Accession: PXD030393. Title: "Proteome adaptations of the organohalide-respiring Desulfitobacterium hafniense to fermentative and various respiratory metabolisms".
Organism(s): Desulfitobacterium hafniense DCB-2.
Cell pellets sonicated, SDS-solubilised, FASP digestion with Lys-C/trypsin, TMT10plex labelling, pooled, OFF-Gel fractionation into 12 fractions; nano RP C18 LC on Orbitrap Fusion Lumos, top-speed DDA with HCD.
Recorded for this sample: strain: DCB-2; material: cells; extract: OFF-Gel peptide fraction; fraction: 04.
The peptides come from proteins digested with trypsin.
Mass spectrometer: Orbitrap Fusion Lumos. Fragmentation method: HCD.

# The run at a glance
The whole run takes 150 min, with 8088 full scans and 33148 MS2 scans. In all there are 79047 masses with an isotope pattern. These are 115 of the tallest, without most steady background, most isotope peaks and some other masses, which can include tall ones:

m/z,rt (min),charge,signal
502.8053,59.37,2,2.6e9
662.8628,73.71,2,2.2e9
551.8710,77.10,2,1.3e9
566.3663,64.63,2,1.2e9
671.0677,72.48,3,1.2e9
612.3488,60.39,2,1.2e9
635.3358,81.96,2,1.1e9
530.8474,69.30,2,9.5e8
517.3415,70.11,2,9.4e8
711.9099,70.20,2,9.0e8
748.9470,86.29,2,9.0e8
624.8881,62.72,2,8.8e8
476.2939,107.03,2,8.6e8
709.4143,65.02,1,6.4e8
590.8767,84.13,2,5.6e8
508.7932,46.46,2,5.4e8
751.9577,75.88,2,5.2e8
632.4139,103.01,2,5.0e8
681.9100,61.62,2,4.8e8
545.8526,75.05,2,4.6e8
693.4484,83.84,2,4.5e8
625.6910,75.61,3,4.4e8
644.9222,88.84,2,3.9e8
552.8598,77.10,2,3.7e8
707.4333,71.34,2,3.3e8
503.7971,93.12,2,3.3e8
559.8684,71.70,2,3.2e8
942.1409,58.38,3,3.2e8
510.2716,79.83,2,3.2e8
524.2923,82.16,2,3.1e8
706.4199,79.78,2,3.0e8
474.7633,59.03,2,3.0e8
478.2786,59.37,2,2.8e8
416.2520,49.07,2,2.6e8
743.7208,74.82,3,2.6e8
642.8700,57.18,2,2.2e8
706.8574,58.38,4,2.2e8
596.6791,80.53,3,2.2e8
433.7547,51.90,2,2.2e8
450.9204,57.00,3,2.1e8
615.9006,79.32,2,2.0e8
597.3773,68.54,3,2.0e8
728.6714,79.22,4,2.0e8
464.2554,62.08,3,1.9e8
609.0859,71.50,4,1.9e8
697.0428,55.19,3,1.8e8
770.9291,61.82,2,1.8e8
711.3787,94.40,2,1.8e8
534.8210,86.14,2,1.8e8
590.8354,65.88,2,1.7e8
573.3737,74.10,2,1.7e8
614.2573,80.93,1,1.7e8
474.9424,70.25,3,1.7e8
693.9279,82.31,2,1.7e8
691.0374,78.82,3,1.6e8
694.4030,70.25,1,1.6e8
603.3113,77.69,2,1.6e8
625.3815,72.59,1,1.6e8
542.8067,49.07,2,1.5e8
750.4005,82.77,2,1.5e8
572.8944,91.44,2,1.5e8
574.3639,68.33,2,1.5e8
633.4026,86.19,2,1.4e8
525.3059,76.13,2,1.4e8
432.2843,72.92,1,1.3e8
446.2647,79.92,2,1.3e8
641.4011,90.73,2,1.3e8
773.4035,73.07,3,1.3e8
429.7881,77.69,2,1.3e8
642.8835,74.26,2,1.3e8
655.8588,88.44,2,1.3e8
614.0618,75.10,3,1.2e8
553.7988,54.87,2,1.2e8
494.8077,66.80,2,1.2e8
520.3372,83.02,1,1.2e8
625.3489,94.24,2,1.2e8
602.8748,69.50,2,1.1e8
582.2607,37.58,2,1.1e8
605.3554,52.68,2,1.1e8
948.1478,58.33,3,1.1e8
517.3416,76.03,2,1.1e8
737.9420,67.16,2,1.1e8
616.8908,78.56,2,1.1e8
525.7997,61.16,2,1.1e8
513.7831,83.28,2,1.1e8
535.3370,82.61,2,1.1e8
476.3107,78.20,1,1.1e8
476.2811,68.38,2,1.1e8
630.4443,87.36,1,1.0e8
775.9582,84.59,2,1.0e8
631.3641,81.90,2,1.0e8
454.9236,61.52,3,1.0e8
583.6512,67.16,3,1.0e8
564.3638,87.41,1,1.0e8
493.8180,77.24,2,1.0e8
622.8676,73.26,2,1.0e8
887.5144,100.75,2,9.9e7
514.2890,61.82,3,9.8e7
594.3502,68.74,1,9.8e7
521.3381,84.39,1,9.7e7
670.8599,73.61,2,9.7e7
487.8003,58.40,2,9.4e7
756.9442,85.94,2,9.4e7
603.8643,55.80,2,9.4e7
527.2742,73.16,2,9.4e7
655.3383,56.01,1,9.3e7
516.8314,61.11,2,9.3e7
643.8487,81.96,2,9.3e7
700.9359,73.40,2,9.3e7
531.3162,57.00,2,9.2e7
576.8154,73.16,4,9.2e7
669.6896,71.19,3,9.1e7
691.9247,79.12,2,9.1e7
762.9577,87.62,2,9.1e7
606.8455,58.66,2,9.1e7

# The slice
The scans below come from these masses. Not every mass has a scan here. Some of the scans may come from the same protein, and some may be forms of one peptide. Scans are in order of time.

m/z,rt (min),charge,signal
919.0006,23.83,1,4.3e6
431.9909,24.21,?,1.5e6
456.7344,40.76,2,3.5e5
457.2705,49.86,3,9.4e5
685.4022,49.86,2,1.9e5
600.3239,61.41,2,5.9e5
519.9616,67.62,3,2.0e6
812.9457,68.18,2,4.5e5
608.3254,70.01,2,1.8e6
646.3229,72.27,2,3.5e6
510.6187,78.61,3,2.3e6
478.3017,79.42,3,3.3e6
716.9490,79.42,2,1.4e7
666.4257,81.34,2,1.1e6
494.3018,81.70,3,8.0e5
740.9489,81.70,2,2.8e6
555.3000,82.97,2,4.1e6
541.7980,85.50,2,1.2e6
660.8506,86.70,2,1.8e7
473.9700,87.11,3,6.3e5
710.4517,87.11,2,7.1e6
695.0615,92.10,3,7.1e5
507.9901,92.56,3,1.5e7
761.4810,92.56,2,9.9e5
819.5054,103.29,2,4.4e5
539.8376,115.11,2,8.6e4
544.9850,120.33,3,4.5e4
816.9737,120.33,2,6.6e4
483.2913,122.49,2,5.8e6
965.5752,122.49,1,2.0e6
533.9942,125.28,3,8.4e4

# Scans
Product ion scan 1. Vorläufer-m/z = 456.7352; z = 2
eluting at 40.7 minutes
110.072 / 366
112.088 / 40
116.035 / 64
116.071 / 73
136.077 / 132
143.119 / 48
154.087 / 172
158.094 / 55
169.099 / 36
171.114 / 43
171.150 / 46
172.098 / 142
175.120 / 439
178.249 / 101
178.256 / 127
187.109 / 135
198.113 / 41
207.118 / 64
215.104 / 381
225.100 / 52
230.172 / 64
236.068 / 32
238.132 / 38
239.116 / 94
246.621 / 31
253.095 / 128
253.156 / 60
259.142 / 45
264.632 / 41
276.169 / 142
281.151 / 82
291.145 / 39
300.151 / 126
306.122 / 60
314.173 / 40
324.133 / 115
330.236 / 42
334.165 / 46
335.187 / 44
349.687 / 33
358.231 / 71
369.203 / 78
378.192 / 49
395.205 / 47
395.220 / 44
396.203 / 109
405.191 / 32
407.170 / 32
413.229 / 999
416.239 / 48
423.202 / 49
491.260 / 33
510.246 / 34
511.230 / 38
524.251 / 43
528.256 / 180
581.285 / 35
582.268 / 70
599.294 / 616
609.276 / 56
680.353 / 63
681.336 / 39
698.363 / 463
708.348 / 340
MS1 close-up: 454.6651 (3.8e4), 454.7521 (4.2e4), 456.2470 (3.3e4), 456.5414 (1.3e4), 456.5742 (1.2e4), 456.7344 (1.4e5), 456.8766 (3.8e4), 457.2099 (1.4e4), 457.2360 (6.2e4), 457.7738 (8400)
Fragment assignments: nothing assigned
Interpretation: unidentified

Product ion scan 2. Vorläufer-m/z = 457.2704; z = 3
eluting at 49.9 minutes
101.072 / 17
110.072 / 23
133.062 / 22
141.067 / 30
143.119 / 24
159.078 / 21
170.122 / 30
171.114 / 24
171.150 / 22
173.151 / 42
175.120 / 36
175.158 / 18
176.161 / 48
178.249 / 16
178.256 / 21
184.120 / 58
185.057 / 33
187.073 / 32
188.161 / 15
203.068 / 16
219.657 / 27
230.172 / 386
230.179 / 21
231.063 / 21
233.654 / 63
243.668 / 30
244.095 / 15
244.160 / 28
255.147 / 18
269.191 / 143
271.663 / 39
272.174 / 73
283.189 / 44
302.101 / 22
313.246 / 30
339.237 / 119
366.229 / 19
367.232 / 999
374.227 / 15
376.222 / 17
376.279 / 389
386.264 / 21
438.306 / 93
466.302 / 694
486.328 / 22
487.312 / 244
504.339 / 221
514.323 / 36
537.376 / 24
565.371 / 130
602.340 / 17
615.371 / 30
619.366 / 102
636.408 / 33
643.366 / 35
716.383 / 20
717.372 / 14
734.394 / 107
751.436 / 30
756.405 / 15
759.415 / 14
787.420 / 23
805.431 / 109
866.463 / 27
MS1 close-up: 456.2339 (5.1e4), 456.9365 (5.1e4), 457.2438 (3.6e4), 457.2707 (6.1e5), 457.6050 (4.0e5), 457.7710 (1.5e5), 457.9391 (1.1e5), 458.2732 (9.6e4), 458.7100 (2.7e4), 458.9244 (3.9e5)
Fragment assignments: 101.072 immonium Q | 110.072 immonium H | 143.119 internal-VA-CO | 159.078 internal-AD-CO | 171.114 internal-VA | 184.120 b1++ | 187.073 internal-AD | 203.068 internal-DD-CO | 230.172 tag ion | 231.063 internal-DD | 233.654 b2++ | 244.095 internal-DQ | 244.160 y2-NH3++ | 283.189 b3++ | 302.101 internal-ADD | 339.237 a1 | 367.232 b1 | 376.222 b5++ | 376.279 y1 | 438.306 a2 | 466.302 b2 | 486.328 y2-H2O | 487.312 y2-NH3 | 504.339 y2 | 537.376 a3 | 565.371 b3 | 602.340 y3-NH3 | 619.366 y3 | 636.408 b4 | 716.383 y4-H2O | 717.372 y4-NH3 | 734.394 y4 | 751.436 b5 | 787.420 y5-H2O | 805.431 y5 | 866.463 b6
Interpretation: (tmt)-HVVADDQK(tmt) (almost certain, 99%)
Source protein: Hemerythrin-like metal-binding protein (Dhaf_2262, B8FST2)

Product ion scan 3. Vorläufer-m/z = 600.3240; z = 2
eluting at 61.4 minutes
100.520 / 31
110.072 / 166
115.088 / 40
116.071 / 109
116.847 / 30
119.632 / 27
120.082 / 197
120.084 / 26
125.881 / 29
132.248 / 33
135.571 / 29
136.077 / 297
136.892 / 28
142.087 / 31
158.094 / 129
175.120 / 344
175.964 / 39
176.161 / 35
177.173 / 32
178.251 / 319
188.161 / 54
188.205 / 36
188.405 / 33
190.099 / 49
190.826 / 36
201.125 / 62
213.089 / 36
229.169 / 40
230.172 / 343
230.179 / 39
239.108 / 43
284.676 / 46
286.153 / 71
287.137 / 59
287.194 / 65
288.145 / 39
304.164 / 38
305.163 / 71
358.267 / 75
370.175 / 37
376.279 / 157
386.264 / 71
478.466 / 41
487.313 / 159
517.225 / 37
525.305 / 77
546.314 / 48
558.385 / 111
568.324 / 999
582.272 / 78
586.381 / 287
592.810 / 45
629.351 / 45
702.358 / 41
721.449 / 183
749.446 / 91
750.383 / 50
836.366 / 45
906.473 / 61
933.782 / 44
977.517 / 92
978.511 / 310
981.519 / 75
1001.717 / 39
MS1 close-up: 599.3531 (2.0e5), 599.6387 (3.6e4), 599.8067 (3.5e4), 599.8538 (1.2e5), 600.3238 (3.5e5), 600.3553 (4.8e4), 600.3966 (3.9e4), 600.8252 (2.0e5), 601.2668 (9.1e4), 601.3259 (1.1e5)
Fragment assignments: 136.077 immonium Y | 158.094 y1-NH3 | 175.120 y1 | 230.172 tag ion | 286.153 y2-H2O | 287.137 y2-NH3 | 287.194 b1 | 304.164 y2 | 358.267 a2 | 386.264 b2 | 487.313 b3 | 558.385 a4 | 568.324 p-CH4SO++ | 586.381 b4 | 721.449 a5 | 749.446 b5 | 750.383 y6-CH4SO
Interpretation: (tmt)-GVTVYM(ox)ER (almost certain, 99%)
Source protein: LUD domain-containing protein (Dhaf_3084, B8G046)

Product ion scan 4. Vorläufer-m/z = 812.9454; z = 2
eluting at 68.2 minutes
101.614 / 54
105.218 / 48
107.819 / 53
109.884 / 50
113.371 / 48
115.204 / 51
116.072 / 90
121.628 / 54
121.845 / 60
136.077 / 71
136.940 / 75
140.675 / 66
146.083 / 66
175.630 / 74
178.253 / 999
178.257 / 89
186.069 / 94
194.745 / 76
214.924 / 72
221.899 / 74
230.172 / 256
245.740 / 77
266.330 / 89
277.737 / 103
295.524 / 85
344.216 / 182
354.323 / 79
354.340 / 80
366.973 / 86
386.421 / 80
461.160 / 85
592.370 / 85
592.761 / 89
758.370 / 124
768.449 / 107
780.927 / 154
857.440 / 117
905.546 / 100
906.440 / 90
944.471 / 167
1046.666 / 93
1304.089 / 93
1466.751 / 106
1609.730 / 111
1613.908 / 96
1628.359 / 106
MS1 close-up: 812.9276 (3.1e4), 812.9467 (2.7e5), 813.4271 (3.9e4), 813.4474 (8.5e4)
Fragment assignments: 230.172 tag ion | 344.216 b2 | 758.370 b6 | 768.449 y5 | 857.440 b7 | 944.471 b8
Interpretation: (tmt)-GGNGENVSFSAK(tmt) (more likely than not, 75%)
Source protein: SHOCT domain-containing protein (Dhaf_2151, B8FS47), if the peptide is right

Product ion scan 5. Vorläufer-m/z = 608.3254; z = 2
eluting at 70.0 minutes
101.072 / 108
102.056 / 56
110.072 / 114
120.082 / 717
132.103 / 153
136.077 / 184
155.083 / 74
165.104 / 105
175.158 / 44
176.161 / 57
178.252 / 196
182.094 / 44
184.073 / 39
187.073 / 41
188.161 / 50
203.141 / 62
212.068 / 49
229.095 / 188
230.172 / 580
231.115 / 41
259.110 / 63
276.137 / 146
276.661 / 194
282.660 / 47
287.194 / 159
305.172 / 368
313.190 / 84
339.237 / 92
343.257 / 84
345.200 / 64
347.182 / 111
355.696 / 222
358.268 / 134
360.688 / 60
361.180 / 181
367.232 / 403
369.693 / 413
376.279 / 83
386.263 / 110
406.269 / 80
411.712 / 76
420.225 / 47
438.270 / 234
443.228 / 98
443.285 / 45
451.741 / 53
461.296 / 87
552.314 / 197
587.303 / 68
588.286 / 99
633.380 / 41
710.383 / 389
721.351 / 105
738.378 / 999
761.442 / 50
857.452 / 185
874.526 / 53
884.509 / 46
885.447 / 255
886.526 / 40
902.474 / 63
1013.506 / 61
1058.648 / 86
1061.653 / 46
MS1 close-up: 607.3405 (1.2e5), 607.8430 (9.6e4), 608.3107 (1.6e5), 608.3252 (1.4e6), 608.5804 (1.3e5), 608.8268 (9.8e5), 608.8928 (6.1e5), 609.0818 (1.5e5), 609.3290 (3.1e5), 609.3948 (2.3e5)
Fragment assignments: 101.072 immonium Q | 102.056 immonium E | 110.072 immonium H | 120.082 immonium F | 132.103 y1 | 187.073 internal-GE | 203.141 y2 | 230.172 tag ion | 276.137 internal-FQ | 305.172 b4++ | 313.190 y3-H2O | 339.237 a1 | 360.688 b5-H2O++ | 361.180 b5-NH3++ | 367.232 b1 | 369.693 b5++ | 438.270 b2 | 443.228 b6++ | 552.314 b3 | 710.383 a5 | 721.351 b5-NH3 | 738.378 b5 | 857.452 a6 | 885.447 b6 | 1013.506 b7
Interpretation: (tmt)-HANGEFQAL (almost certain, 99%)
Source protein: Anaerobic dimethyl sulfoxide reductase, A subunit, DmsA/YnfE family (Dhaf_2563, B8FV81)

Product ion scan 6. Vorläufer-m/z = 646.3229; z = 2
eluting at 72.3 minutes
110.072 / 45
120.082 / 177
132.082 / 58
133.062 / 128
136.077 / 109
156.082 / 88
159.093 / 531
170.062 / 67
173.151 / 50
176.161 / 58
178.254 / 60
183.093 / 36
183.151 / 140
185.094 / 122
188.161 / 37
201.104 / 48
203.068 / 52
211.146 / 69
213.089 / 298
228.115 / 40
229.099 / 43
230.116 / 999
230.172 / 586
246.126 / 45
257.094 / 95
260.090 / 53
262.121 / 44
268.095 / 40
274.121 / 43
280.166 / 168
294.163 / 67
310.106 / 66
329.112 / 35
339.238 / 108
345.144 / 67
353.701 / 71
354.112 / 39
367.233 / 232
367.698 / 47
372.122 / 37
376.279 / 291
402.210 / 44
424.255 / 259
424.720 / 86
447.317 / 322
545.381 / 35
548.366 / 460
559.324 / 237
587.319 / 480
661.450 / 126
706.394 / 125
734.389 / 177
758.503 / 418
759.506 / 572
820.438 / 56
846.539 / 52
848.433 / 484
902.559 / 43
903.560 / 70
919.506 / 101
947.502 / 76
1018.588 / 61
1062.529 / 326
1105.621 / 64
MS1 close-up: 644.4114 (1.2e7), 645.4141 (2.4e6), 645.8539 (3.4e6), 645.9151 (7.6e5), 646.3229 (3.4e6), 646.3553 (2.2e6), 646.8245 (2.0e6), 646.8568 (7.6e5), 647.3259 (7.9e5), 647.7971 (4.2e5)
Fragment assignments: 110.072 immonium H | 120.082 immonium F | 133.062 y1 | 136.077 immonium Y | 213.089 y2-NH3 | 230.116 y2 | 230.172 tag ion | 262.121 internal-FN | 339.238 a1 | 345.144 y3 | 367.233 b1 | 367.698 b4++ | 424.255 b2 | 424.720 b5++ | 559.324 a3 | 587.319 b3 | 706.394 a4 | 734.389 b4 | 820.438 a5 | 848.433 b5 | 919.506 a6 | 947.502 b6 | 1062.529 b7
Interpretation: (tmt)-HGYFNVDPN (almost certain, 99%)
Source protein: Glutamine--tRNA ligase (glnS, B8G0E0)

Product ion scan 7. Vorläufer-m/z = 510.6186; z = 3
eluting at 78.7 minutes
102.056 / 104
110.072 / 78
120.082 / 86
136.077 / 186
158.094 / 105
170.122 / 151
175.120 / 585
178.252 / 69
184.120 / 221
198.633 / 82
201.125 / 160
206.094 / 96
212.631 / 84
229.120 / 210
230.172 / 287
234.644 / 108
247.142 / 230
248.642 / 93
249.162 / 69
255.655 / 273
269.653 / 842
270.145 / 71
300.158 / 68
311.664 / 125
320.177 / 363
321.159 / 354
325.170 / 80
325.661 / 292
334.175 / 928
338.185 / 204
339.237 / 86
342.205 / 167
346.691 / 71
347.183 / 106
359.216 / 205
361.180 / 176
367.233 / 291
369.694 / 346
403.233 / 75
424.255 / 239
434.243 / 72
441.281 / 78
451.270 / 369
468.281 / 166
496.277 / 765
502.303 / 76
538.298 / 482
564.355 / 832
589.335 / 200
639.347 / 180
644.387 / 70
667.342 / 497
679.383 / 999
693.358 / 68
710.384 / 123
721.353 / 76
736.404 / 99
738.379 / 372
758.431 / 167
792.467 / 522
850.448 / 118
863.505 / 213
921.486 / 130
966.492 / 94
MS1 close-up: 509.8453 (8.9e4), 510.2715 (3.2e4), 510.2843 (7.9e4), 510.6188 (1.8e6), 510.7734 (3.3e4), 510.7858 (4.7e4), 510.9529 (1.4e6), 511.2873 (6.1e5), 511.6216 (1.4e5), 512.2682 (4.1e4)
Fragment assignments: 102.056 immonium E | 110.072 immonium H | 120.082 immonium F | 158.094 y1-NH3 | 175.120 y1 | 230.172 tag ion | 248.642 b2++ | 359.216 b1 | 403.233 y3 | 468.281 a2 | 496.277 b2 | 502.303 y4 | 589.335 y5 | 736.404 y6 | 850.448 y7 | 921.486 y8
Interpretation: (tmt)-EHIANFSVLDR (almost certain, 99%)
Source protein: Putative GTP-binding protein (Dhaf_0124, B8FZB0)

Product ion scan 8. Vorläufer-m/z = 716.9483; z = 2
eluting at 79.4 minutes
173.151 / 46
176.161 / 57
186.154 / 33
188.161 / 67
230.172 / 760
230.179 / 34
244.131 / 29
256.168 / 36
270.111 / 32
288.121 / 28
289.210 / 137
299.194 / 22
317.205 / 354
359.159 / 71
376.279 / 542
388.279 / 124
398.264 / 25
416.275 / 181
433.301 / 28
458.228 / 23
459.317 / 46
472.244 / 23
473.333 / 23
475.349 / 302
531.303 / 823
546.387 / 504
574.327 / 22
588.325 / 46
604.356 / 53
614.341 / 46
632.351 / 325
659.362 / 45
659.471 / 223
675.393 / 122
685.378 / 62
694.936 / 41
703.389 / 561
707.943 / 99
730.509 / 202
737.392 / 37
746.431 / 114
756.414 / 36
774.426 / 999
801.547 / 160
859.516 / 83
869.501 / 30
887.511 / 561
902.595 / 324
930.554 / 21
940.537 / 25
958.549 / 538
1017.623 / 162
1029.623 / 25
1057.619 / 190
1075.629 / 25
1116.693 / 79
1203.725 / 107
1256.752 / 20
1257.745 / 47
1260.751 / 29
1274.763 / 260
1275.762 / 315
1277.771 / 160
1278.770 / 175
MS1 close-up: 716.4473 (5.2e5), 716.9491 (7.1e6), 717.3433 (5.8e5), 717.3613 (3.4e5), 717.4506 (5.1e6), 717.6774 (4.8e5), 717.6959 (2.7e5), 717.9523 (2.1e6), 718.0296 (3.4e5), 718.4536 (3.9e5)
Fragment assignments: 230.172 tag ion | 244.131 internal-TAA | 256.168 internal-AAI | 270.111 internal-DTA-H2O | 288.121 internal-DTA | 289.210 a1 | 317.205 b1 | 359.159 internal-DTAA | 376.279 y1 | 388.279 a2 | 398.264 b2-H2O | 416.275 b2 | 475.349 y2 | 531.303 b3 | 546.387 y3 | 604.356 a4 | 614.341 b4-H2O | 632.351 b4 | 659.471 y4 | 675.393 a5 | 685.378 b5-H2O | 703.389 b5 | 707.943 p-H2O++ | 730.509 y5 | 746.431 a6 | 756.414 b6-H2O | 774.426 b6 | 801.547 y6 | 859.516 a7 | 869.501 b7-H2O | 887.511 b7 | 902.595 y7 | 930.554 a8 | 940.537 b8-H2O | 958.549 b8 | 1017.623 y8 | 1029.623 a9 | 1057.619 b9 | 1116.693 y9
Interpretation: (tmt)-SVDTAAIAVK(tmt) (almost certain, 99%)
Source protein: Efflux transporter, RND family, MFP subunit (Dhaf_4521, B8FWM4)

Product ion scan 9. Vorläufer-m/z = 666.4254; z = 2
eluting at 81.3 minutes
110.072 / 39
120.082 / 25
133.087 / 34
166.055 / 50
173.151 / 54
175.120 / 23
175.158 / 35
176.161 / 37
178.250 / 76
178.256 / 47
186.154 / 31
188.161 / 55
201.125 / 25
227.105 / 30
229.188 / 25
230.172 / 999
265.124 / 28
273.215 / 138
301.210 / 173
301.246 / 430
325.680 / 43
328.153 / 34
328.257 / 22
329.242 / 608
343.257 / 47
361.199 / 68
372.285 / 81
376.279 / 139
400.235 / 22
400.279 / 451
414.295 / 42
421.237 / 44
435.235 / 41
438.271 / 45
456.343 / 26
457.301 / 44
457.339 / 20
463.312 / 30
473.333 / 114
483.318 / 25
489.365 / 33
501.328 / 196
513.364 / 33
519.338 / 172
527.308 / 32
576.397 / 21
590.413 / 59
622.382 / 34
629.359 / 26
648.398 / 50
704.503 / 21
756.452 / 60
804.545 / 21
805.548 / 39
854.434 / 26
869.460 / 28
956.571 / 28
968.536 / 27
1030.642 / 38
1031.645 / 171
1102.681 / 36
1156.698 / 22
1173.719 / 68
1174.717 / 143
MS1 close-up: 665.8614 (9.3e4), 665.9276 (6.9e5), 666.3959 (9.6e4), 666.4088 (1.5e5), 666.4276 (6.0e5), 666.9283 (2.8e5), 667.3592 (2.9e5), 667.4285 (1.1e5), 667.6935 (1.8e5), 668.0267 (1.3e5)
Fragment assignments: 230.172 tag ion | 273.215 a1 | 301.210 b1 | 376.279 y1 | 414.295 b2 | 463.312 y2 | 513.364 b3 | 576.397 y3 | 756.452 b5 | 956.571 b7 | 1031.645 y7
Interpretation: (tmt)-ALVQDISK(tmt) (highly likely, 85%)
Source protein: Homoserine dehydrogenase (Dhaf_1386, B8G2C4)
Another precursor seems to contribute: (tmt)-APETITLK(tmt), charge 2, m/z 665.93; its peaks: 489.365 y2 | 527.308 b3 | 590.413 y3 | 804.545 y5 | 1030.642 y7

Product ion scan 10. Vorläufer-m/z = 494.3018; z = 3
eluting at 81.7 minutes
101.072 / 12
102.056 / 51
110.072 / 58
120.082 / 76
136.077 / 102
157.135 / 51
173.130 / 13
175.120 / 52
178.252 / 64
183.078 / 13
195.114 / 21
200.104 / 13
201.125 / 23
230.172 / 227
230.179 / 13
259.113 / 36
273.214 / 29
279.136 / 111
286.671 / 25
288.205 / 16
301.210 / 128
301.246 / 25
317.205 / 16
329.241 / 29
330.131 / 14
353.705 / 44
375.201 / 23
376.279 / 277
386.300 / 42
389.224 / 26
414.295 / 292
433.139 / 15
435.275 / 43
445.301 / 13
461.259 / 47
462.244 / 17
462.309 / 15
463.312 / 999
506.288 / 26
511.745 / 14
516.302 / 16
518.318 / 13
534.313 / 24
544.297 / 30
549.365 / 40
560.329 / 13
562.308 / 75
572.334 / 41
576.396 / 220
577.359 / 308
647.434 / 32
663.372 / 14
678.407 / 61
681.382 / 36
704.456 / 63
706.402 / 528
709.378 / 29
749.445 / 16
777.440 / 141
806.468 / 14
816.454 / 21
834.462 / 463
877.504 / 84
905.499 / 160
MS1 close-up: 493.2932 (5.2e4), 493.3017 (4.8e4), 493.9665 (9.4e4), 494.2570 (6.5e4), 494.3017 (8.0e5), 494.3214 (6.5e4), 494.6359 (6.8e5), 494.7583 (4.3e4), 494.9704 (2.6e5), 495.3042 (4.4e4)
Fragment assignments: 102.056 immonium E | 136.077 immonium Y | 173.130 internal-IS-CO | 200.104 internal-AGA | 201.125 internal-IS | 230.172 tag ion | 273.214 a1 | 301.210 b1 | 376.279 y1 | 386.300 a2 | 414.295 b2 | 445.301 y2-H2O | 463.312 y2 | 549.365 a3 | 576.396 y3 | 577.359 b3 | 647.434 y4 | 678.407 a4 | 704.456 y5 | 706.402 b4 | 749.445 a5 | 777.440 b5 | 806.468 a6 | 816.454 b6-H2O | 834.462 b6 | 877.504 a7 | 905.499 b7
Interpretation: (tmt)-ALYEAGAISK(tmt) (almost certain, 99%)
Source protein: Efflux transporter, RND family, MFP subunit (Dhaf_4521, B8FWM4)

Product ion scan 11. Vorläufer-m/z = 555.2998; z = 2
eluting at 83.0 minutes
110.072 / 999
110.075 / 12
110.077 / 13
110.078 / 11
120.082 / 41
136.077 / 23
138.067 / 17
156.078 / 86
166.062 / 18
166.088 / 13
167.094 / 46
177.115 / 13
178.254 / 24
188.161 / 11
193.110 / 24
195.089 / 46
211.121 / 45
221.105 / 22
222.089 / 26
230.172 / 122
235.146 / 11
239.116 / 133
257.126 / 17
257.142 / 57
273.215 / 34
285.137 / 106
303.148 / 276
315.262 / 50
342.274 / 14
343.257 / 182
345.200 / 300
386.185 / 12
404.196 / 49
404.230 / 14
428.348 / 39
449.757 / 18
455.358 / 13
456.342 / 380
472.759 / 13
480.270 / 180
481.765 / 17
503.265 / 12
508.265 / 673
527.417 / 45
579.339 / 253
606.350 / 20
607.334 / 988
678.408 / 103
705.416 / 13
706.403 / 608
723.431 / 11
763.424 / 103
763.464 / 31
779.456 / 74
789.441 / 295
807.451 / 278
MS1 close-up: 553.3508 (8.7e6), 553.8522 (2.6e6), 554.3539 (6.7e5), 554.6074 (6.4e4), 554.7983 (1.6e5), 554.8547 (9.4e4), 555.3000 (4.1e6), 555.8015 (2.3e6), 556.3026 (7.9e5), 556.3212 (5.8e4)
Fragment assignments: 110.072 immonium H | 120.082 immonium F | 136.077 immonium Y | 166.088 y1 | 211.121 internal-TH-CO | 221.105 internal-TH-H2O | 230.172 tag ion | 239.116 internal-TH | 285.137 y2-H2O | 303.148 y2 | 345.200 b1 | 386.185 y3-H2O | 404.196 y3 | 472.759 b6++ | 480.270 a2 | 503.265 y4 | 508.265 b2 | 579.339 a3 | 607.334 b3 | 678.408 a4 | 706.403 b4 | 779.456 a5 | 789.441 b5-H2O | 807.451 b5
Interpretation: (tmt)-DYVVTHF (almost certain, 99%)
Source protein: Hemerythrin-like metal-binding protein (Dhaf_2262, B8FST2)

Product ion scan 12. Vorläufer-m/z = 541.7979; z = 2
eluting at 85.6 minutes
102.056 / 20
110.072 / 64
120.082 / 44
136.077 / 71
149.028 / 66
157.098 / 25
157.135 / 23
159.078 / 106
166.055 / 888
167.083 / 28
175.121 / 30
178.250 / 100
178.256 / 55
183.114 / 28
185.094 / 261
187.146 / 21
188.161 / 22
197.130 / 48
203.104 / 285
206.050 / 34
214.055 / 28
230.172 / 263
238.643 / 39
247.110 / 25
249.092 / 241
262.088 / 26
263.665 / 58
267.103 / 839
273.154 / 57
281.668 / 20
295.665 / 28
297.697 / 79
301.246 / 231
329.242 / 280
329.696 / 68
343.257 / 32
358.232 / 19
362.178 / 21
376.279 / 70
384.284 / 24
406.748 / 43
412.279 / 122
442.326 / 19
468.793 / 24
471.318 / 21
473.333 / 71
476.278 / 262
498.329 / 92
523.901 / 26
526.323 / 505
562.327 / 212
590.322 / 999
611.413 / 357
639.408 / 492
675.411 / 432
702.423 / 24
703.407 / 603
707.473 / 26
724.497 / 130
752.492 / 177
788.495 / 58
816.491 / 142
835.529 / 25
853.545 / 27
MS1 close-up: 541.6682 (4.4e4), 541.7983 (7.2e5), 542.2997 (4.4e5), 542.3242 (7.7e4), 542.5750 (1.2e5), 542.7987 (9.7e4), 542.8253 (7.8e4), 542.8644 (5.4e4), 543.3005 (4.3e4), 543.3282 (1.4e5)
Fragment assignments: 102.056 y1-CH4SO | 166.055 y1 | 203.104 y2-CH4SO | 230.172 tag ion | 249.092 y2-H2O | 262.088 internal-M(ox)N | 267.103 y2 | 301.246 a1 | 329.242 b1 | 362.178 y3-H2O | 412.279 b2-CH4SO | 476.278 b2 | 526.323 b3-CH4SO | 562.327 a3 | 590.322 b3 | 639.408 b4-CH4SO | 675.411 a4 | 703.407 b4 | 752.492 b5-CH4SO | 788.495 a5 | 816.491 b5 | 853.545 b6-CH4SO
Interpretation: (tmt)-VM(ox)NLITM(ox) (almost certain, 99%)
Source protein: Cobyrinic acid ac-diamide synthase (Dhaf_1984, B8FRA9)

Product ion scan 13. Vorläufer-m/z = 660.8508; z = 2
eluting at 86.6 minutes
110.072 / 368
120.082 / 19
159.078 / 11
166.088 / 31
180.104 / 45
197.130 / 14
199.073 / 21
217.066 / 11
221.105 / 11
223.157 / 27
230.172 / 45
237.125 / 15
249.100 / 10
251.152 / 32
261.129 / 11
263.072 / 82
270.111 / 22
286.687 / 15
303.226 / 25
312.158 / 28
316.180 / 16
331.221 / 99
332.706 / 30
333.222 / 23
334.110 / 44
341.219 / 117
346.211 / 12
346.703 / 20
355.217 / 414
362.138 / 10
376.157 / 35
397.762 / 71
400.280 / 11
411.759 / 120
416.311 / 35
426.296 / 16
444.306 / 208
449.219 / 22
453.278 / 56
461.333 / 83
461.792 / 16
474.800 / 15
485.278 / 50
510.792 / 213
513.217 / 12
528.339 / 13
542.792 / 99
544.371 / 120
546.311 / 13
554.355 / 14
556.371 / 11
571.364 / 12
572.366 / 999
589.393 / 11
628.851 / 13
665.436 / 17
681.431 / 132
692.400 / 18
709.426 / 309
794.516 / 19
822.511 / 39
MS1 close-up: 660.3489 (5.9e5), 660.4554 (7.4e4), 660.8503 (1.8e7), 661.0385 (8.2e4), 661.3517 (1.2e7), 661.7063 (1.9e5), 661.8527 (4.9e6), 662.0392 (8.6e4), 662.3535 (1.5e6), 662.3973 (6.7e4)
Fragment assignments: 110.072 immonium H | 120.082 immonium F | 166.088 y1 | 223.157 internal-HL-CO | 230.172 tag ion | 237.125 y2 | 251.152 internal-HL | 261.129 internal-LM(ox) | 263.072 internal-M(ox)D | 303.226 a1 | 331.221 b1 | 334.110 internal-M(ox)DA | 346.211 b4-H2O++ | 346.703 b4-NH3++ | 355.217 b4++ | 376.157 internal-LM(ox)D | 411.759 b5++ | 416.311 a2 | 426.296 b2-H2O | 444.306 b2 | 485.278 b6++ | 513.217 internal-HLM(ox)D | 542.792 b7++ | 544.371 a3 | 554.355 b3-H2O | 572.366 b3 | 628.851 p-CH4SO++ | 681.431 a4 | 692.400 b4-NH3 | 709.426 b4 | 794.516 a5 | 822.511 b5
Interpretation: (tmt)-TLQHLM(ox)DAF (almost certain, 99%)
Source protein: Rubrerythrin (Dhaf_2295, B8FT92)

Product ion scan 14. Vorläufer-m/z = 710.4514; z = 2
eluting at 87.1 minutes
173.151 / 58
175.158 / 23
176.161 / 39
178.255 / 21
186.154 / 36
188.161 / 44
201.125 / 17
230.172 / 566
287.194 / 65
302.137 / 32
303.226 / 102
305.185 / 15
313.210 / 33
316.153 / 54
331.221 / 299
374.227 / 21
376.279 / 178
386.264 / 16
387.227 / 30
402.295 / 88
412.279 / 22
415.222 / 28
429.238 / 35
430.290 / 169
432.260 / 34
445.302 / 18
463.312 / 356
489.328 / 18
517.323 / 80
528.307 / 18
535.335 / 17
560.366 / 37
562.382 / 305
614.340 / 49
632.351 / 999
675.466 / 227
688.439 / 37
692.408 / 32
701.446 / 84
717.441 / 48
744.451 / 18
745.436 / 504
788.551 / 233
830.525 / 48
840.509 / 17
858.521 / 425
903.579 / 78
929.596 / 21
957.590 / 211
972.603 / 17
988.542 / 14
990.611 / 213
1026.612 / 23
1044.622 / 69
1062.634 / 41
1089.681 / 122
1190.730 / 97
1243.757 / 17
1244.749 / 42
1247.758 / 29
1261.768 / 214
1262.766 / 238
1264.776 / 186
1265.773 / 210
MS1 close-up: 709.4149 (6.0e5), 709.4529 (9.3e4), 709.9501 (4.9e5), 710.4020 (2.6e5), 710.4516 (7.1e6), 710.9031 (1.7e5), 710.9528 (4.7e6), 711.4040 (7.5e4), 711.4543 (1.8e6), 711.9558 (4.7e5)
Fragment assignments: 230.172 tag ion | 302.137 internal-VSD | 303.226 a1 | 316.153 internal-SDI | 331.221 b1 | 376.279 y1 | 386.264 y5-NH3++ | 402.295 a2 | 412.279 b2-H2O | 415.222 internal-VSDI | 429.238 internal-SDII | 430.290 b2 | 445.302 y2-H2O | 463.312 y2 | 489.328 a3 | 517.323 b3 | 562.382 y3 | 614.340 b4-H2O | 632.351 b4 | 675.466 y4 | 701.446 p-H2O++ | 717.441 a5 | 745.436 b5 | 788.551 y5 | 830.525 a6 | 840.509 b6-H2O | 858.521 b6 | 903.579 y6 | 929.596 a7 | 957.590 b7 | 972.603 y7-H2O | 990.611 y7 | 1026.612 b8-H2O | 1044.622 b8 | 1089.681 y8
Interpretation: (tmt)-TVSDIIVSK(tmt) (almost certain, 99%)
Source protein: Binding-protein-dependent transport systems inner membrane component (Dhaf_3020, B8FZY2)

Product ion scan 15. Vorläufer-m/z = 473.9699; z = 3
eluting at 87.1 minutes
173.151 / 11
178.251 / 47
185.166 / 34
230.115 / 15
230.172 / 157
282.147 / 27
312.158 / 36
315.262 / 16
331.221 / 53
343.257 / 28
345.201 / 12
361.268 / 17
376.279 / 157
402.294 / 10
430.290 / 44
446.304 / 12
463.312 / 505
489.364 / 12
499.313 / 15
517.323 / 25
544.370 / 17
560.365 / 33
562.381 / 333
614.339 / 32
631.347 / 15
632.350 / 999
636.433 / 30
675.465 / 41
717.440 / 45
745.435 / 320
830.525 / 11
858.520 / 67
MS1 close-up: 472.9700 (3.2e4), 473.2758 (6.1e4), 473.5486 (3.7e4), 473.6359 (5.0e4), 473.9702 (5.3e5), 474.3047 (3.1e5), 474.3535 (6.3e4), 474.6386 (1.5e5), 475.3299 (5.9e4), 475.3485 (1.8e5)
The same neutral mass as scan 14, at another charge and at about the same time. The peaks in common include that scan's b3, b4, b5, b6, y1, y2, y3 and y4.
Fragment assignments: 230.172 tag ion | 331.221 b1 | 376.279 y1 | 402.294 a2 | 430.290 b2 | 463.312 y2 | 499.313 b3-H2O | 517.323 b3 | 544.370 y3-H2O | 562.381 y3 | 614.339 b4-H2O | 632.350 b4 | 675.465 y4 | 717.440 a5 | 745.435 b5 | 830.525 a6 | 858.520 b6
Interpretation: (tmt)-TVSDIIVSK(tmt) (almost certain, 99%)
Source protein: Binding-protein-dependent transport systems inner membrane component (Dhaf_3020, B8FZY2)

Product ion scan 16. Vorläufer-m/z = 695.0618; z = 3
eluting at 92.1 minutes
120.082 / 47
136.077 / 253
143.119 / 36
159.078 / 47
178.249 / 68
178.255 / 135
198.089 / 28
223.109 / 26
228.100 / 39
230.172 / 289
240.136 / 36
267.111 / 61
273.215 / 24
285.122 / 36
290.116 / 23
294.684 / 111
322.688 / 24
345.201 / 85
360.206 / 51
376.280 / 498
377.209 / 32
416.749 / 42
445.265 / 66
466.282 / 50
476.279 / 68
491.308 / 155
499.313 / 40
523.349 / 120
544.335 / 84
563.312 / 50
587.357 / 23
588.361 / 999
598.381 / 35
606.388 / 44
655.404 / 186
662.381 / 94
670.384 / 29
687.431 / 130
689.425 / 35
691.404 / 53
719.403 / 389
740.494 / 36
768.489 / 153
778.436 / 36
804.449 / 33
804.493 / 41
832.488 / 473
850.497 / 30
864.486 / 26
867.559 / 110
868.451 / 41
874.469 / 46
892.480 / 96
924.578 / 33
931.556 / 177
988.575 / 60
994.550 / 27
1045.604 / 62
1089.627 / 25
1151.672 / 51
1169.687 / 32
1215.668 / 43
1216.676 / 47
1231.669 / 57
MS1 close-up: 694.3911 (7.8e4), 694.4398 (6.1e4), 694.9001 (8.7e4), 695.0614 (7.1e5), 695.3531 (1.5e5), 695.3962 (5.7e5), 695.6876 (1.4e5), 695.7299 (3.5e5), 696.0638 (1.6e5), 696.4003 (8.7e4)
Fragment assignments: 136.077 immonium Y | 159.078 internal-GT | 230.172 tag ion | 294.684 y3++ | 376.280 y1 | 377.209 b1 | 416.749 y5-H2O++ | 476.279 b2 | 491.308 y2 | 499.313 b3-CH4SO | 563.312 b3 | 588.361 y3 | 598.381 b4-CH4SO | 655.404 b5-CH4SO | 662.381 b4 | 687.431 y4 | 691.404 a5 | 719.403 b5 | 768.489 b6-CH4SO | 804.449 y14++ | 804.493 a6 | 832.488 b6 | 850.497 y5 | 867.559 b7-CH4SO | 924.578 b8-CH4SO | 931.556 b7 | 988.575 b8 | 994.550 y7 | 1089.627 b9 | 1169.687 b11-CH4SO | 1215.668 b11-H2O | 1216.676 b11-H2O isotope
Interpretation: (tmt)-M(ox)VSVGIVGTGSYVPDK(tmt) (almost certain, 99%)
Source protein: Beta-ketoacyl-[acyl-carrier-protein] synthase III (fabH, B8FRS6)

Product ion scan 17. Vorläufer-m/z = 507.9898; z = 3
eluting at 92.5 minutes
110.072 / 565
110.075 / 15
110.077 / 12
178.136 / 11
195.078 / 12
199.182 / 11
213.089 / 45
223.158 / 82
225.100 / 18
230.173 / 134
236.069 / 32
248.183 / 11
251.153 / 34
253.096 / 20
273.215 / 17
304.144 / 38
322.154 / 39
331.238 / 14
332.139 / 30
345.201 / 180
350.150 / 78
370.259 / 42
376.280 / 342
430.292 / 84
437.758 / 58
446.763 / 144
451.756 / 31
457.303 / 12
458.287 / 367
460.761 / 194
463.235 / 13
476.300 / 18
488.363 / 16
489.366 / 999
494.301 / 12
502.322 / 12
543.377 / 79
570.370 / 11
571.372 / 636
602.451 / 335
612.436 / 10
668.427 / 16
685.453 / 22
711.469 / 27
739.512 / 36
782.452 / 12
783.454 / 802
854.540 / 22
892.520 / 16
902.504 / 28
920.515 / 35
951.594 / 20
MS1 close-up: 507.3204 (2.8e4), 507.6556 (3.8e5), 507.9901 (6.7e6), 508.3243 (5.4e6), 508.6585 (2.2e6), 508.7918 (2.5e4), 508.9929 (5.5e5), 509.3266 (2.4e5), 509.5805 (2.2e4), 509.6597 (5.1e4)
Fragment assignments: 110.072 immonium H | 213.089 internal-PD | 223.158 internal-HI-CO | 225.100 internal-DH-CO | 230.173 tag ion | 251.153 internal-HI | 253.096 internal-DH | 345.201 b1 | 350.150 internal-PDH | 370.259 y4++ | 376.280 y1 | 430.292 a2 | 451.756 b6-H2O++ | 458.287 b2 | 460.761 b6++ | 463.235 internal-LPDH | 476.300 y6++ | 489.366 y2 | 543.377 a3 | 571.372 b3 | 602.451 y3 | 668.427 b4 | 739.512 y4 | 783.454 b5 | 854.540 y5 | 892.520 a6 | 902.504 b6-H2O | 920.515 b6 | 951.594 y6
Interpretation: (tmt)-DLLPDHILK(tmt) (almost certain, 99%)
Source protein: Putative transcriptional regulator, GntR family (Dhaf_3288, B8G2F6)

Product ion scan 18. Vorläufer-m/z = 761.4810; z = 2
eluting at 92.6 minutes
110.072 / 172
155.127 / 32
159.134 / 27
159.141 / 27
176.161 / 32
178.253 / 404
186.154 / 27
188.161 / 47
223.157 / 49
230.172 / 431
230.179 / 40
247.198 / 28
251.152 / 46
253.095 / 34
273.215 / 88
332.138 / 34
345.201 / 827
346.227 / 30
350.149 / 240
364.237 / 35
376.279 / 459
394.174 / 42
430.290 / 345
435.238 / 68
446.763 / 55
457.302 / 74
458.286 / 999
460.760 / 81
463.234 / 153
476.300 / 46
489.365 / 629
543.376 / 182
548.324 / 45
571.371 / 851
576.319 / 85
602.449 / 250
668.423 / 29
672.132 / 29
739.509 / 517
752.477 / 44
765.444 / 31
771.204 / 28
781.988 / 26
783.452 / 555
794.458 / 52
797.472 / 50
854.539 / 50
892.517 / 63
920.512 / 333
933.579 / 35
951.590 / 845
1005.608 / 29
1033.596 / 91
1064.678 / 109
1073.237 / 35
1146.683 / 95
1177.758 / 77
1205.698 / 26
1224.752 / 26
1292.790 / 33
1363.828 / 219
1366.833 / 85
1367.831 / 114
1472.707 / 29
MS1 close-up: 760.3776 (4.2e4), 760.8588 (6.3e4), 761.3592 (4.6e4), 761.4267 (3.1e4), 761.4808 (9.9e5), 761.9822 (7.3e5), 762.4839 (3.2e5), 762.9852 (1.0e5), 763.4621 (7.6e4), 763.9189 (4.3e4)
Same neutral mass as scan 17, at another charge and at about the same time. Shared peaks include that scan's b6++, y1, y2, y3, y4, y5, y6 and y6++.
Fragment assignments: 110.072 immonium H | 223.157 internal-HI-CO | 230.172 tag ion | 251.152 internal-HI | 253.095 internal-DH | 345.201 b1 | 350.149 internal-PDH | 364.237 internal-HIL | 376.279 y1 | 430.290 a2 | 458.286 b2 | 460.760 b6++ | 463.234 internal-LPDH | 476.300 y6++ | 489.365 y2 | 543.376 a3 | 571.371 b3 | 576.319 internal-PDHIL | 602.449 y3 | 668.423 b4 | 739.509 y4 | 752.477 p-H2O++ | 765.444 b5-H2O | 783.452 b5 | 854.539 y5 | 892.517 a6 | 920.512 b6 | 933.579 y6-H2O | 951.590 y6 | 1005.608 a7 | 1033.596 b7 | 1064.678 y7 | 1146.683 b8 | 1177.758 y8
Interpretation: (tmt)-DLLPDHILK(tmt) (almost certain, 99%)
Source protein: Putative transcriptional regulator, GntR family (Dhaf_3288, B8G2F6)

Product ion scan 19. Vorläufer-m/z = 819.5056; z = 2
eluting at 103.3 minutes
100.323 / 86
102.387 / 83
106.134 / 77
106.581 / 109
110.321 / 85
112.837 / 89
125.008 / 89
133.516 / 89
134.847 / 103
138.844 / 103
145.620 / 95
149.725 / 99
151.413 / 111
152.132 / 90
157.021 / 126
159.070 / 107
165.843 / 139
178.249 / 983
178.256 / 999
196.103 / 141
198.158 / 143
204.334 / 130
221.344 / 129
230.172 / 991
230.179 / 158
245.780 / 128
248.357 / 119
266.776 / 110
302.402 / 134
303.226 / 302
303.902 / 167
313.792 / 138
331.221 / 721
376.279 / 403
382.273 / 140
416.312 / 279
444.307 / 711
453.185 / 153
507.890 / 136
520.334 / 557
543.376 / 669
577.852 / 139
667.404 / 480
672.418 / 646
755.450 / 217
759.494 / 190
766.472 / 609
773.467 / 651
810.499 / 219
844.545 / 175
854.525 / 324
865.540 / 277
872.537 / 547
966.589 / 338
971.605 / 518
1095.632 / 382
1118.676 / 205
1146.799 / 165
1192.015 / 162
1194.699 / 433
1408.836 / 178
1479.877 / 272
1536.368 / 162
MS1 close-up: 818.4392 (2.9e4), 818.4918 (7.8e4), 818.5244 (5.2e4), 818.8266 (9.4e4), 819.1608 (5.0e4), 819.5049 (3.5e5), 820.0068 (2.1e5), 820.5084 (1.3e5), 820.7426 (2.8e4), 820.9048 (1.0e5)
Fragment assignments: 230.172 tag ion | 303.226 a1 | 331.221 b1 | 376.279 y1 | 416.312 a2 | 444.307 b2 | 520.334 y3 | 543.376 b3 | 667.404 y4 | 672.418 b4 | 755.450 b5-H2O | 766.472 y5 | 773.467 b5 | 810.499 p-H2O++ | 844.545 a6 | 854.525 b6-H2O | 865.540 y6 | 872.537 b6 | 966.589 y7 | 971.605 b7 | 1095.632 y8 | 1118.676 b8 | 1194.699 y9
Interpretation: (tmt)-TLVETVVFSGK(tmt) (almost certain, 99%)
Source protein: Efflux transporter, RND family, MFP subunit (Dhaf_4521, B8FWM4)

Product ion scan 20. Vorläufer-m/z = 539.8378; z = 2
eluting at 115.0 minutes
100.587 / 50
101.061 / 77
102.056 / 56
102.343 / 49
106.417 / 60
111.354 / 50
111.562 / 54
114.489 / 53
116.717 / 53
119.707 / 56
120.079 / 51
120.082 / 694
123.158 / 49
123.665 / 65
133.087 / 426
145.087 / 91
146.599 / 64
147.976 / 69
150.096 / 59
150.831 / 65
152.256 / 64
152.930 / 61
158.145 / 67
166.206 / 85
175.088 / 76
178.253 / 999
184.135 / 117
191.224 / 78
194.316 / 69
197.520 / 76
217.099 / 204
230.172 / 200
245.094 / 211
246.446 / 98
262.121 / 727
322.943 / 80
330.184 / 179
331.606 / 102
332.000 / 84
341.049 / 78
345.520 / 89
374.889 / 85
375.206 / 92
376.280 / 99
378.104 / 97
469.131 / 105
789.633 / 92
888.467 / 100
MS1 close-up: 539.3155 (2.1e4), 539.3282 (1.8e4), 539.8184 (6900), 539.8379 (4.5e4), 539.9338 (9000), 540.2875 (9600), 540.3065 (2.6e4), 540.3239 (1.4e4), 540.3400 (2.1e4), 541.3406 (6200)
Fragment assignments: nothing assigned
Interpretation: unassigned

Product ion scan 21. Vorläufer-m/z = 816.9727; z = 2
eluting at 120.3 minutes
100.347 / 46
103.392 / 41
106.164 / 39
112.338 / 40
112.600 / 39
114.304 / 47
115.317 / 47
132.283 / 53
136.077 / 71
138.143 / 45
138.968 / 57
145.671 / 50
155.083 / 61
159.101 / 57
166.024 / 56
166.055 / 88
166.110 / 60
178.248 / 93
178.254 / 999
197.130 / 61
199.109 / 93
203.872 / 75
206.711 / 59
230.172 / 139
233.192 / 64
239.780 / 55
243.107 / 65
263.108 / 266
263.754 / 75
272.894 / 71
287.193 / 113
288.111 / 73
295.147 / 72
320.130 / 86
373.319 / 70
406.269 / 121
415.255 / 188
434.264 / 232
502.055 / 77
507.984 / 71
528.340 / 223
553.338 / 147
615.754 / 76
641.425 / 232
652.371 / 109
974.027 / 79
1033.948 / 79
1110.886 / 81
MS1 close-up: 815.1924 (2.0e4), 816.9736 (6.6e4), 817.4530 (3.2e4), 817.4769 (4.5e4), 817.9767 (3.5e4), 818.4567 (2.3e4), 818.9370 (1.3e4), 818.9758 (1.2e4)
Fragment assignments: 136.077 immonium Y | 166.055 y1 | 199.109 y2-CH4SO | 230.172 tag ion | 263.108 y2 | 320.130 y3 | 415.255 b2 | 528.340 b3 | 641.425 b4
Interpretation: (tmt)-NAILPVITYVGPM(ox) (almost certain, 98%)
Source protein: Binding-protein-dependent transport systems inner membrane component (Dhaf_3020, B8FZY2)

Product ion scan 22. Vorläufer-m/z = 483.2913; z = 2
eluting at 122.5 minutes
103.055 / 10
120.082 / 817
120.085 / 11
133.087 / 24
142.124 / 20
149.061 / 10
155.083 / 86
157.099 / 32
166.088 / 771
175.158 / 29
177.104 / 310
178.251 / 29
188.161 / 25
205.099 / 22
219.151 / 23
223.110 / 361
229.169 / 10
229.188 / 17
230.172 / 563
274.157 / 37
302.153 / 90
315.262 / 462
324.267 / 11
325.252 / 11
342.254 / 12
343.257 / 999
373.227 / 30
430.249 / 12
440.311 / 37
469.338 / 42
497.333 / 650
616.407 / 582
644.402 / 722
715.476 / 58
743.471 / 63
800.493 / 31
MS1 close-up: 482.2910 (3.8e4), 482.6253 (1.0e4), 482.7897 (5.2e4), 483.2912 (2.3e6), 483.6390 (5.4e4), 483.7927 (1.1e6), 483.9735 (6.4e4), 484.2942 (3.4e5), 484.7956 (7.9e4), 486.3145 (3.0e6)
Fragment assignments: 120.082 immonium F | 155.083 internal-PG | 157.099 internal-VG | 166.088 y1 | 205.099 y2-H2O | 223.110 y2 | 230.172 tag ion | 302.153 internal-PGF | 315.262 a1 | 343.257 b1 | 440.311 b2 | 469.338 a3 | 497.333 b3 | 616.407 a4 | 644.402 b4 | 715.476 a5 | 743.471 b5 | 800.493 b6
Interpretation: (tmt)-IPGFVGF (almost certain, 99%)
Source protein: LUD domain-containing protein (Dhaf_3084, B8G046)

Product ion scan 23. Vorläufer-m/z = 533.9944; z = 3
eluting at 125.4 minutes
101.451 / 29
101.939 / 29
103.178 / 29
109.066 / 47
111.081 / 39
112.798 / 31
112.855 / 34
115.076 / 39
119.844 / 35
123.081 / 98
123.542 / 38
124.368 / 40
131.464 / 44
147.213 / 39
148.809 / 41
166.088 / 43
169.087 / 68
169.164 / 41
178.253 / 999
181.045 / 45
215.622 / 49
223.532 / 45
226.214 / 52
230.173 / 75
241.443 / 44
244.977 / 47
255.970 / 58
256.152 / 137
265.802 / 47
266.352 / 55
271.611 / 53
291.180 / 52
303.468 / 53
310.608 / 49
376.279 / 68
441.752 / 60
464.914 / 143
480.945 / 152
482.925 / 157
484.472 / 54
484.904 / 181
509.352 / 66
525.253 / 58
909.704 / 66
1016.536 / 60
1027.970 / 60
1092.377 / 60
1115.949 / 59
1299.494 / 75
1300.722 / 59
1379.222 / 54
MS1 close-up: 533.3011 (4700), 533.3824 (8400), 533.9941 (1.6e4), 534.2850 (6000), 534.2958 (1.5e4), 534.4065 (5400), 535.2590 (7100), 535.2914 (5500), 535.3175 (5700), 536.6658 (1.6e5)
Fragment assignments: nothing assigned
Interpretation: no reliable match

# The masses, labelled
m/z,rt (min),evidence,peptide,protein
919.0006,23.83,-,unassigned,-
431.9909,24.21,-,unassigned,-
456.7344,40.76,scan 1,unassigned,-
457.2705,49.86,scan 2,(tmt)-HVVADDQK(tmt),Hemerythrin-like metal-binding protein (B8FST2)
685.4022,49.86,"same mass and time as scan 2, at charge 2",(tmt)-HVVADDQK(tmt),Hemerythrin-like metal-binding protein (B8FST2)
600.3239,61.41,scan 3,(tmt)-GVTVYM(ox)ER,LUD domain-containing protein (B8G046)
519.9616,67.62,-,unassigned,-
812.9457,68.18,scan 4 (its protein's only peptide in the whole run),(tmt)-GGNGENVSFSAK(tmt) (uncertain),"SHOCT domain-containing protein (B8FS47), if the peptide is right (rests on one peptide)"
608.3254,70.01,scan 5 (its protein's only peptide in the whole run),(tmt)-HANGEFQAL,"Anaerobic dimethyl sulfoxide reductase, A subunit, DmsA/YnfE family (B8FV81) (rests on one peptide)"
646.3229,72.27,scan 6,(tmt)-HGYFNVDPN,glnS
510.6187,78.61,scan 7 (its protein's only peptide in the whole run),(tmt)-EHIANFSVLDR,Putative GTP-binding protein (B8FZB0) (rests on one peptide)
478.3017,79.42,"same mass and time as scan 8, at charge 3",(tmt)-SVDTAAIAVK(tmt),"Efflux transporter, RND family, MFP subunit (B8FWM4)"
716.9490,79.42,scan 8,(tmt)-SVDTAAIAVK(tmt),"Efflux transporter, RND family, MFP subunit (B8FWM4)"
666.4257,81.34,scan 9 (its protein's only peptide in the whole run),(tmt)-ALVQDISK(tmt),Homoserine dehydrogenase (B8G2C4) (rests on one peptide)
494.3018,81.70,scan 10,(tmt)-ALYEAGAISK(tmt),"Efflux transporter, RND family, MFP subunit (B8FWM4)"
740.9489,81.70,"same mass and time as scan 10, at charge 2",(tmt)-ALYEAGAISK(tmt),"Efflux transporter, RND family, MFP subunit (B8FWM4)"
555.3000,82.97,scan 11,(tmt)-DYVVTHF,Hemerythrin-like metal-binding protein (B8FST2)
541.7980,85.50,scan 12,(tmt)-VM(ox)NLITM(ox),Cobyrinic acid ac-diamide synthase (B8FRA9)
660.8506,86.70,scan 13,(tmt)-TLQHLM(ox)DAF,Rubrerythrin (B8FT92)
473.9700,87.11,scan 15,(tmt)-TVSDIIVSK(tmt),Binding-protein-dependent transport systems inner membrane component (B8FZY2)
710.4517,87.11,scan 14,(tmt)-TVSDIIVSK(tmt),Binding-protein-dependent transport systems inner membrane component (B8FZY2)
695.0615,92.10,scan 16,(tmt)-M(ox)VSVGIVGTGSYVPDK(tmt),fabH
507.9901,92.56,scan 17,(tmt)-DLLPDHILK(tmt),"Putative transcriptional regulator, GntR family (B8G2F6)"
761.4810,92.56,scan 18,(tmt)-DLLPDHILK(tmt),"Putative transcriptional regulator, GntR family (B8G2F6)"
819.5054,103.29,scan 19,(tmt)-TLVETVVFSGK(tmt),"Efflux transporter, RND family, MFP subunit (B8FWM4)"
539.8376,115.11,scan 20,unassigned,-
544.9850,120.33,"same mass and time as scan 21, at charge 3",(tmt)-NAILPVITYVGPM(ox),Binding-protein-dependent transport systems inner membrane component (B8FZY2)
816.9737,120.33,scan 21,(tmt)-NAILPVITYVGPM(ox),Binding-protein-dependent transport systems inner membrane component (B8FZY2)
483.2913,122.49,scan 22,(tmt)-IPGFVGF,LUD domain-containing protein (B8G046)
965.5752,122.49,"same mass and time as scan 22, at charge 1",(tmt)-IPGFVGF,LUD domain-containing protein (B8G046)
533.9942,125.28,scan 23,unassigned,-

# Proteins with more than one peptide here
- Scans 2 and 11: 2 peptides of Hemerythrin-like metal-binding protein (Dhaf_2262, B8FST2). These scans cover residues 54-60 and 120-127 of its 139 residues.
- Scans 3 and 22: 2 peptides of LUD domain-containing protein (Dhaf_3084, B8G046). These scans cover residues 68-75 and 145-151 of its 191 residues.
- Scans 8, 10 and 19: 3 peptides of Efflux transporter, RND family, MFP subunit (Dhaf_4521, B8FWM4). These scans cover residues 49-59, 104-113 and 138-147 of its 379 residues.
- Scans 14, 15 and 21: 2 peptides of Binding-protein-dependent transport systems inner membrane component (Dhaf_3020, B8FZY2). These scans cover residues 85-93 and 225-237 of its 305 residues.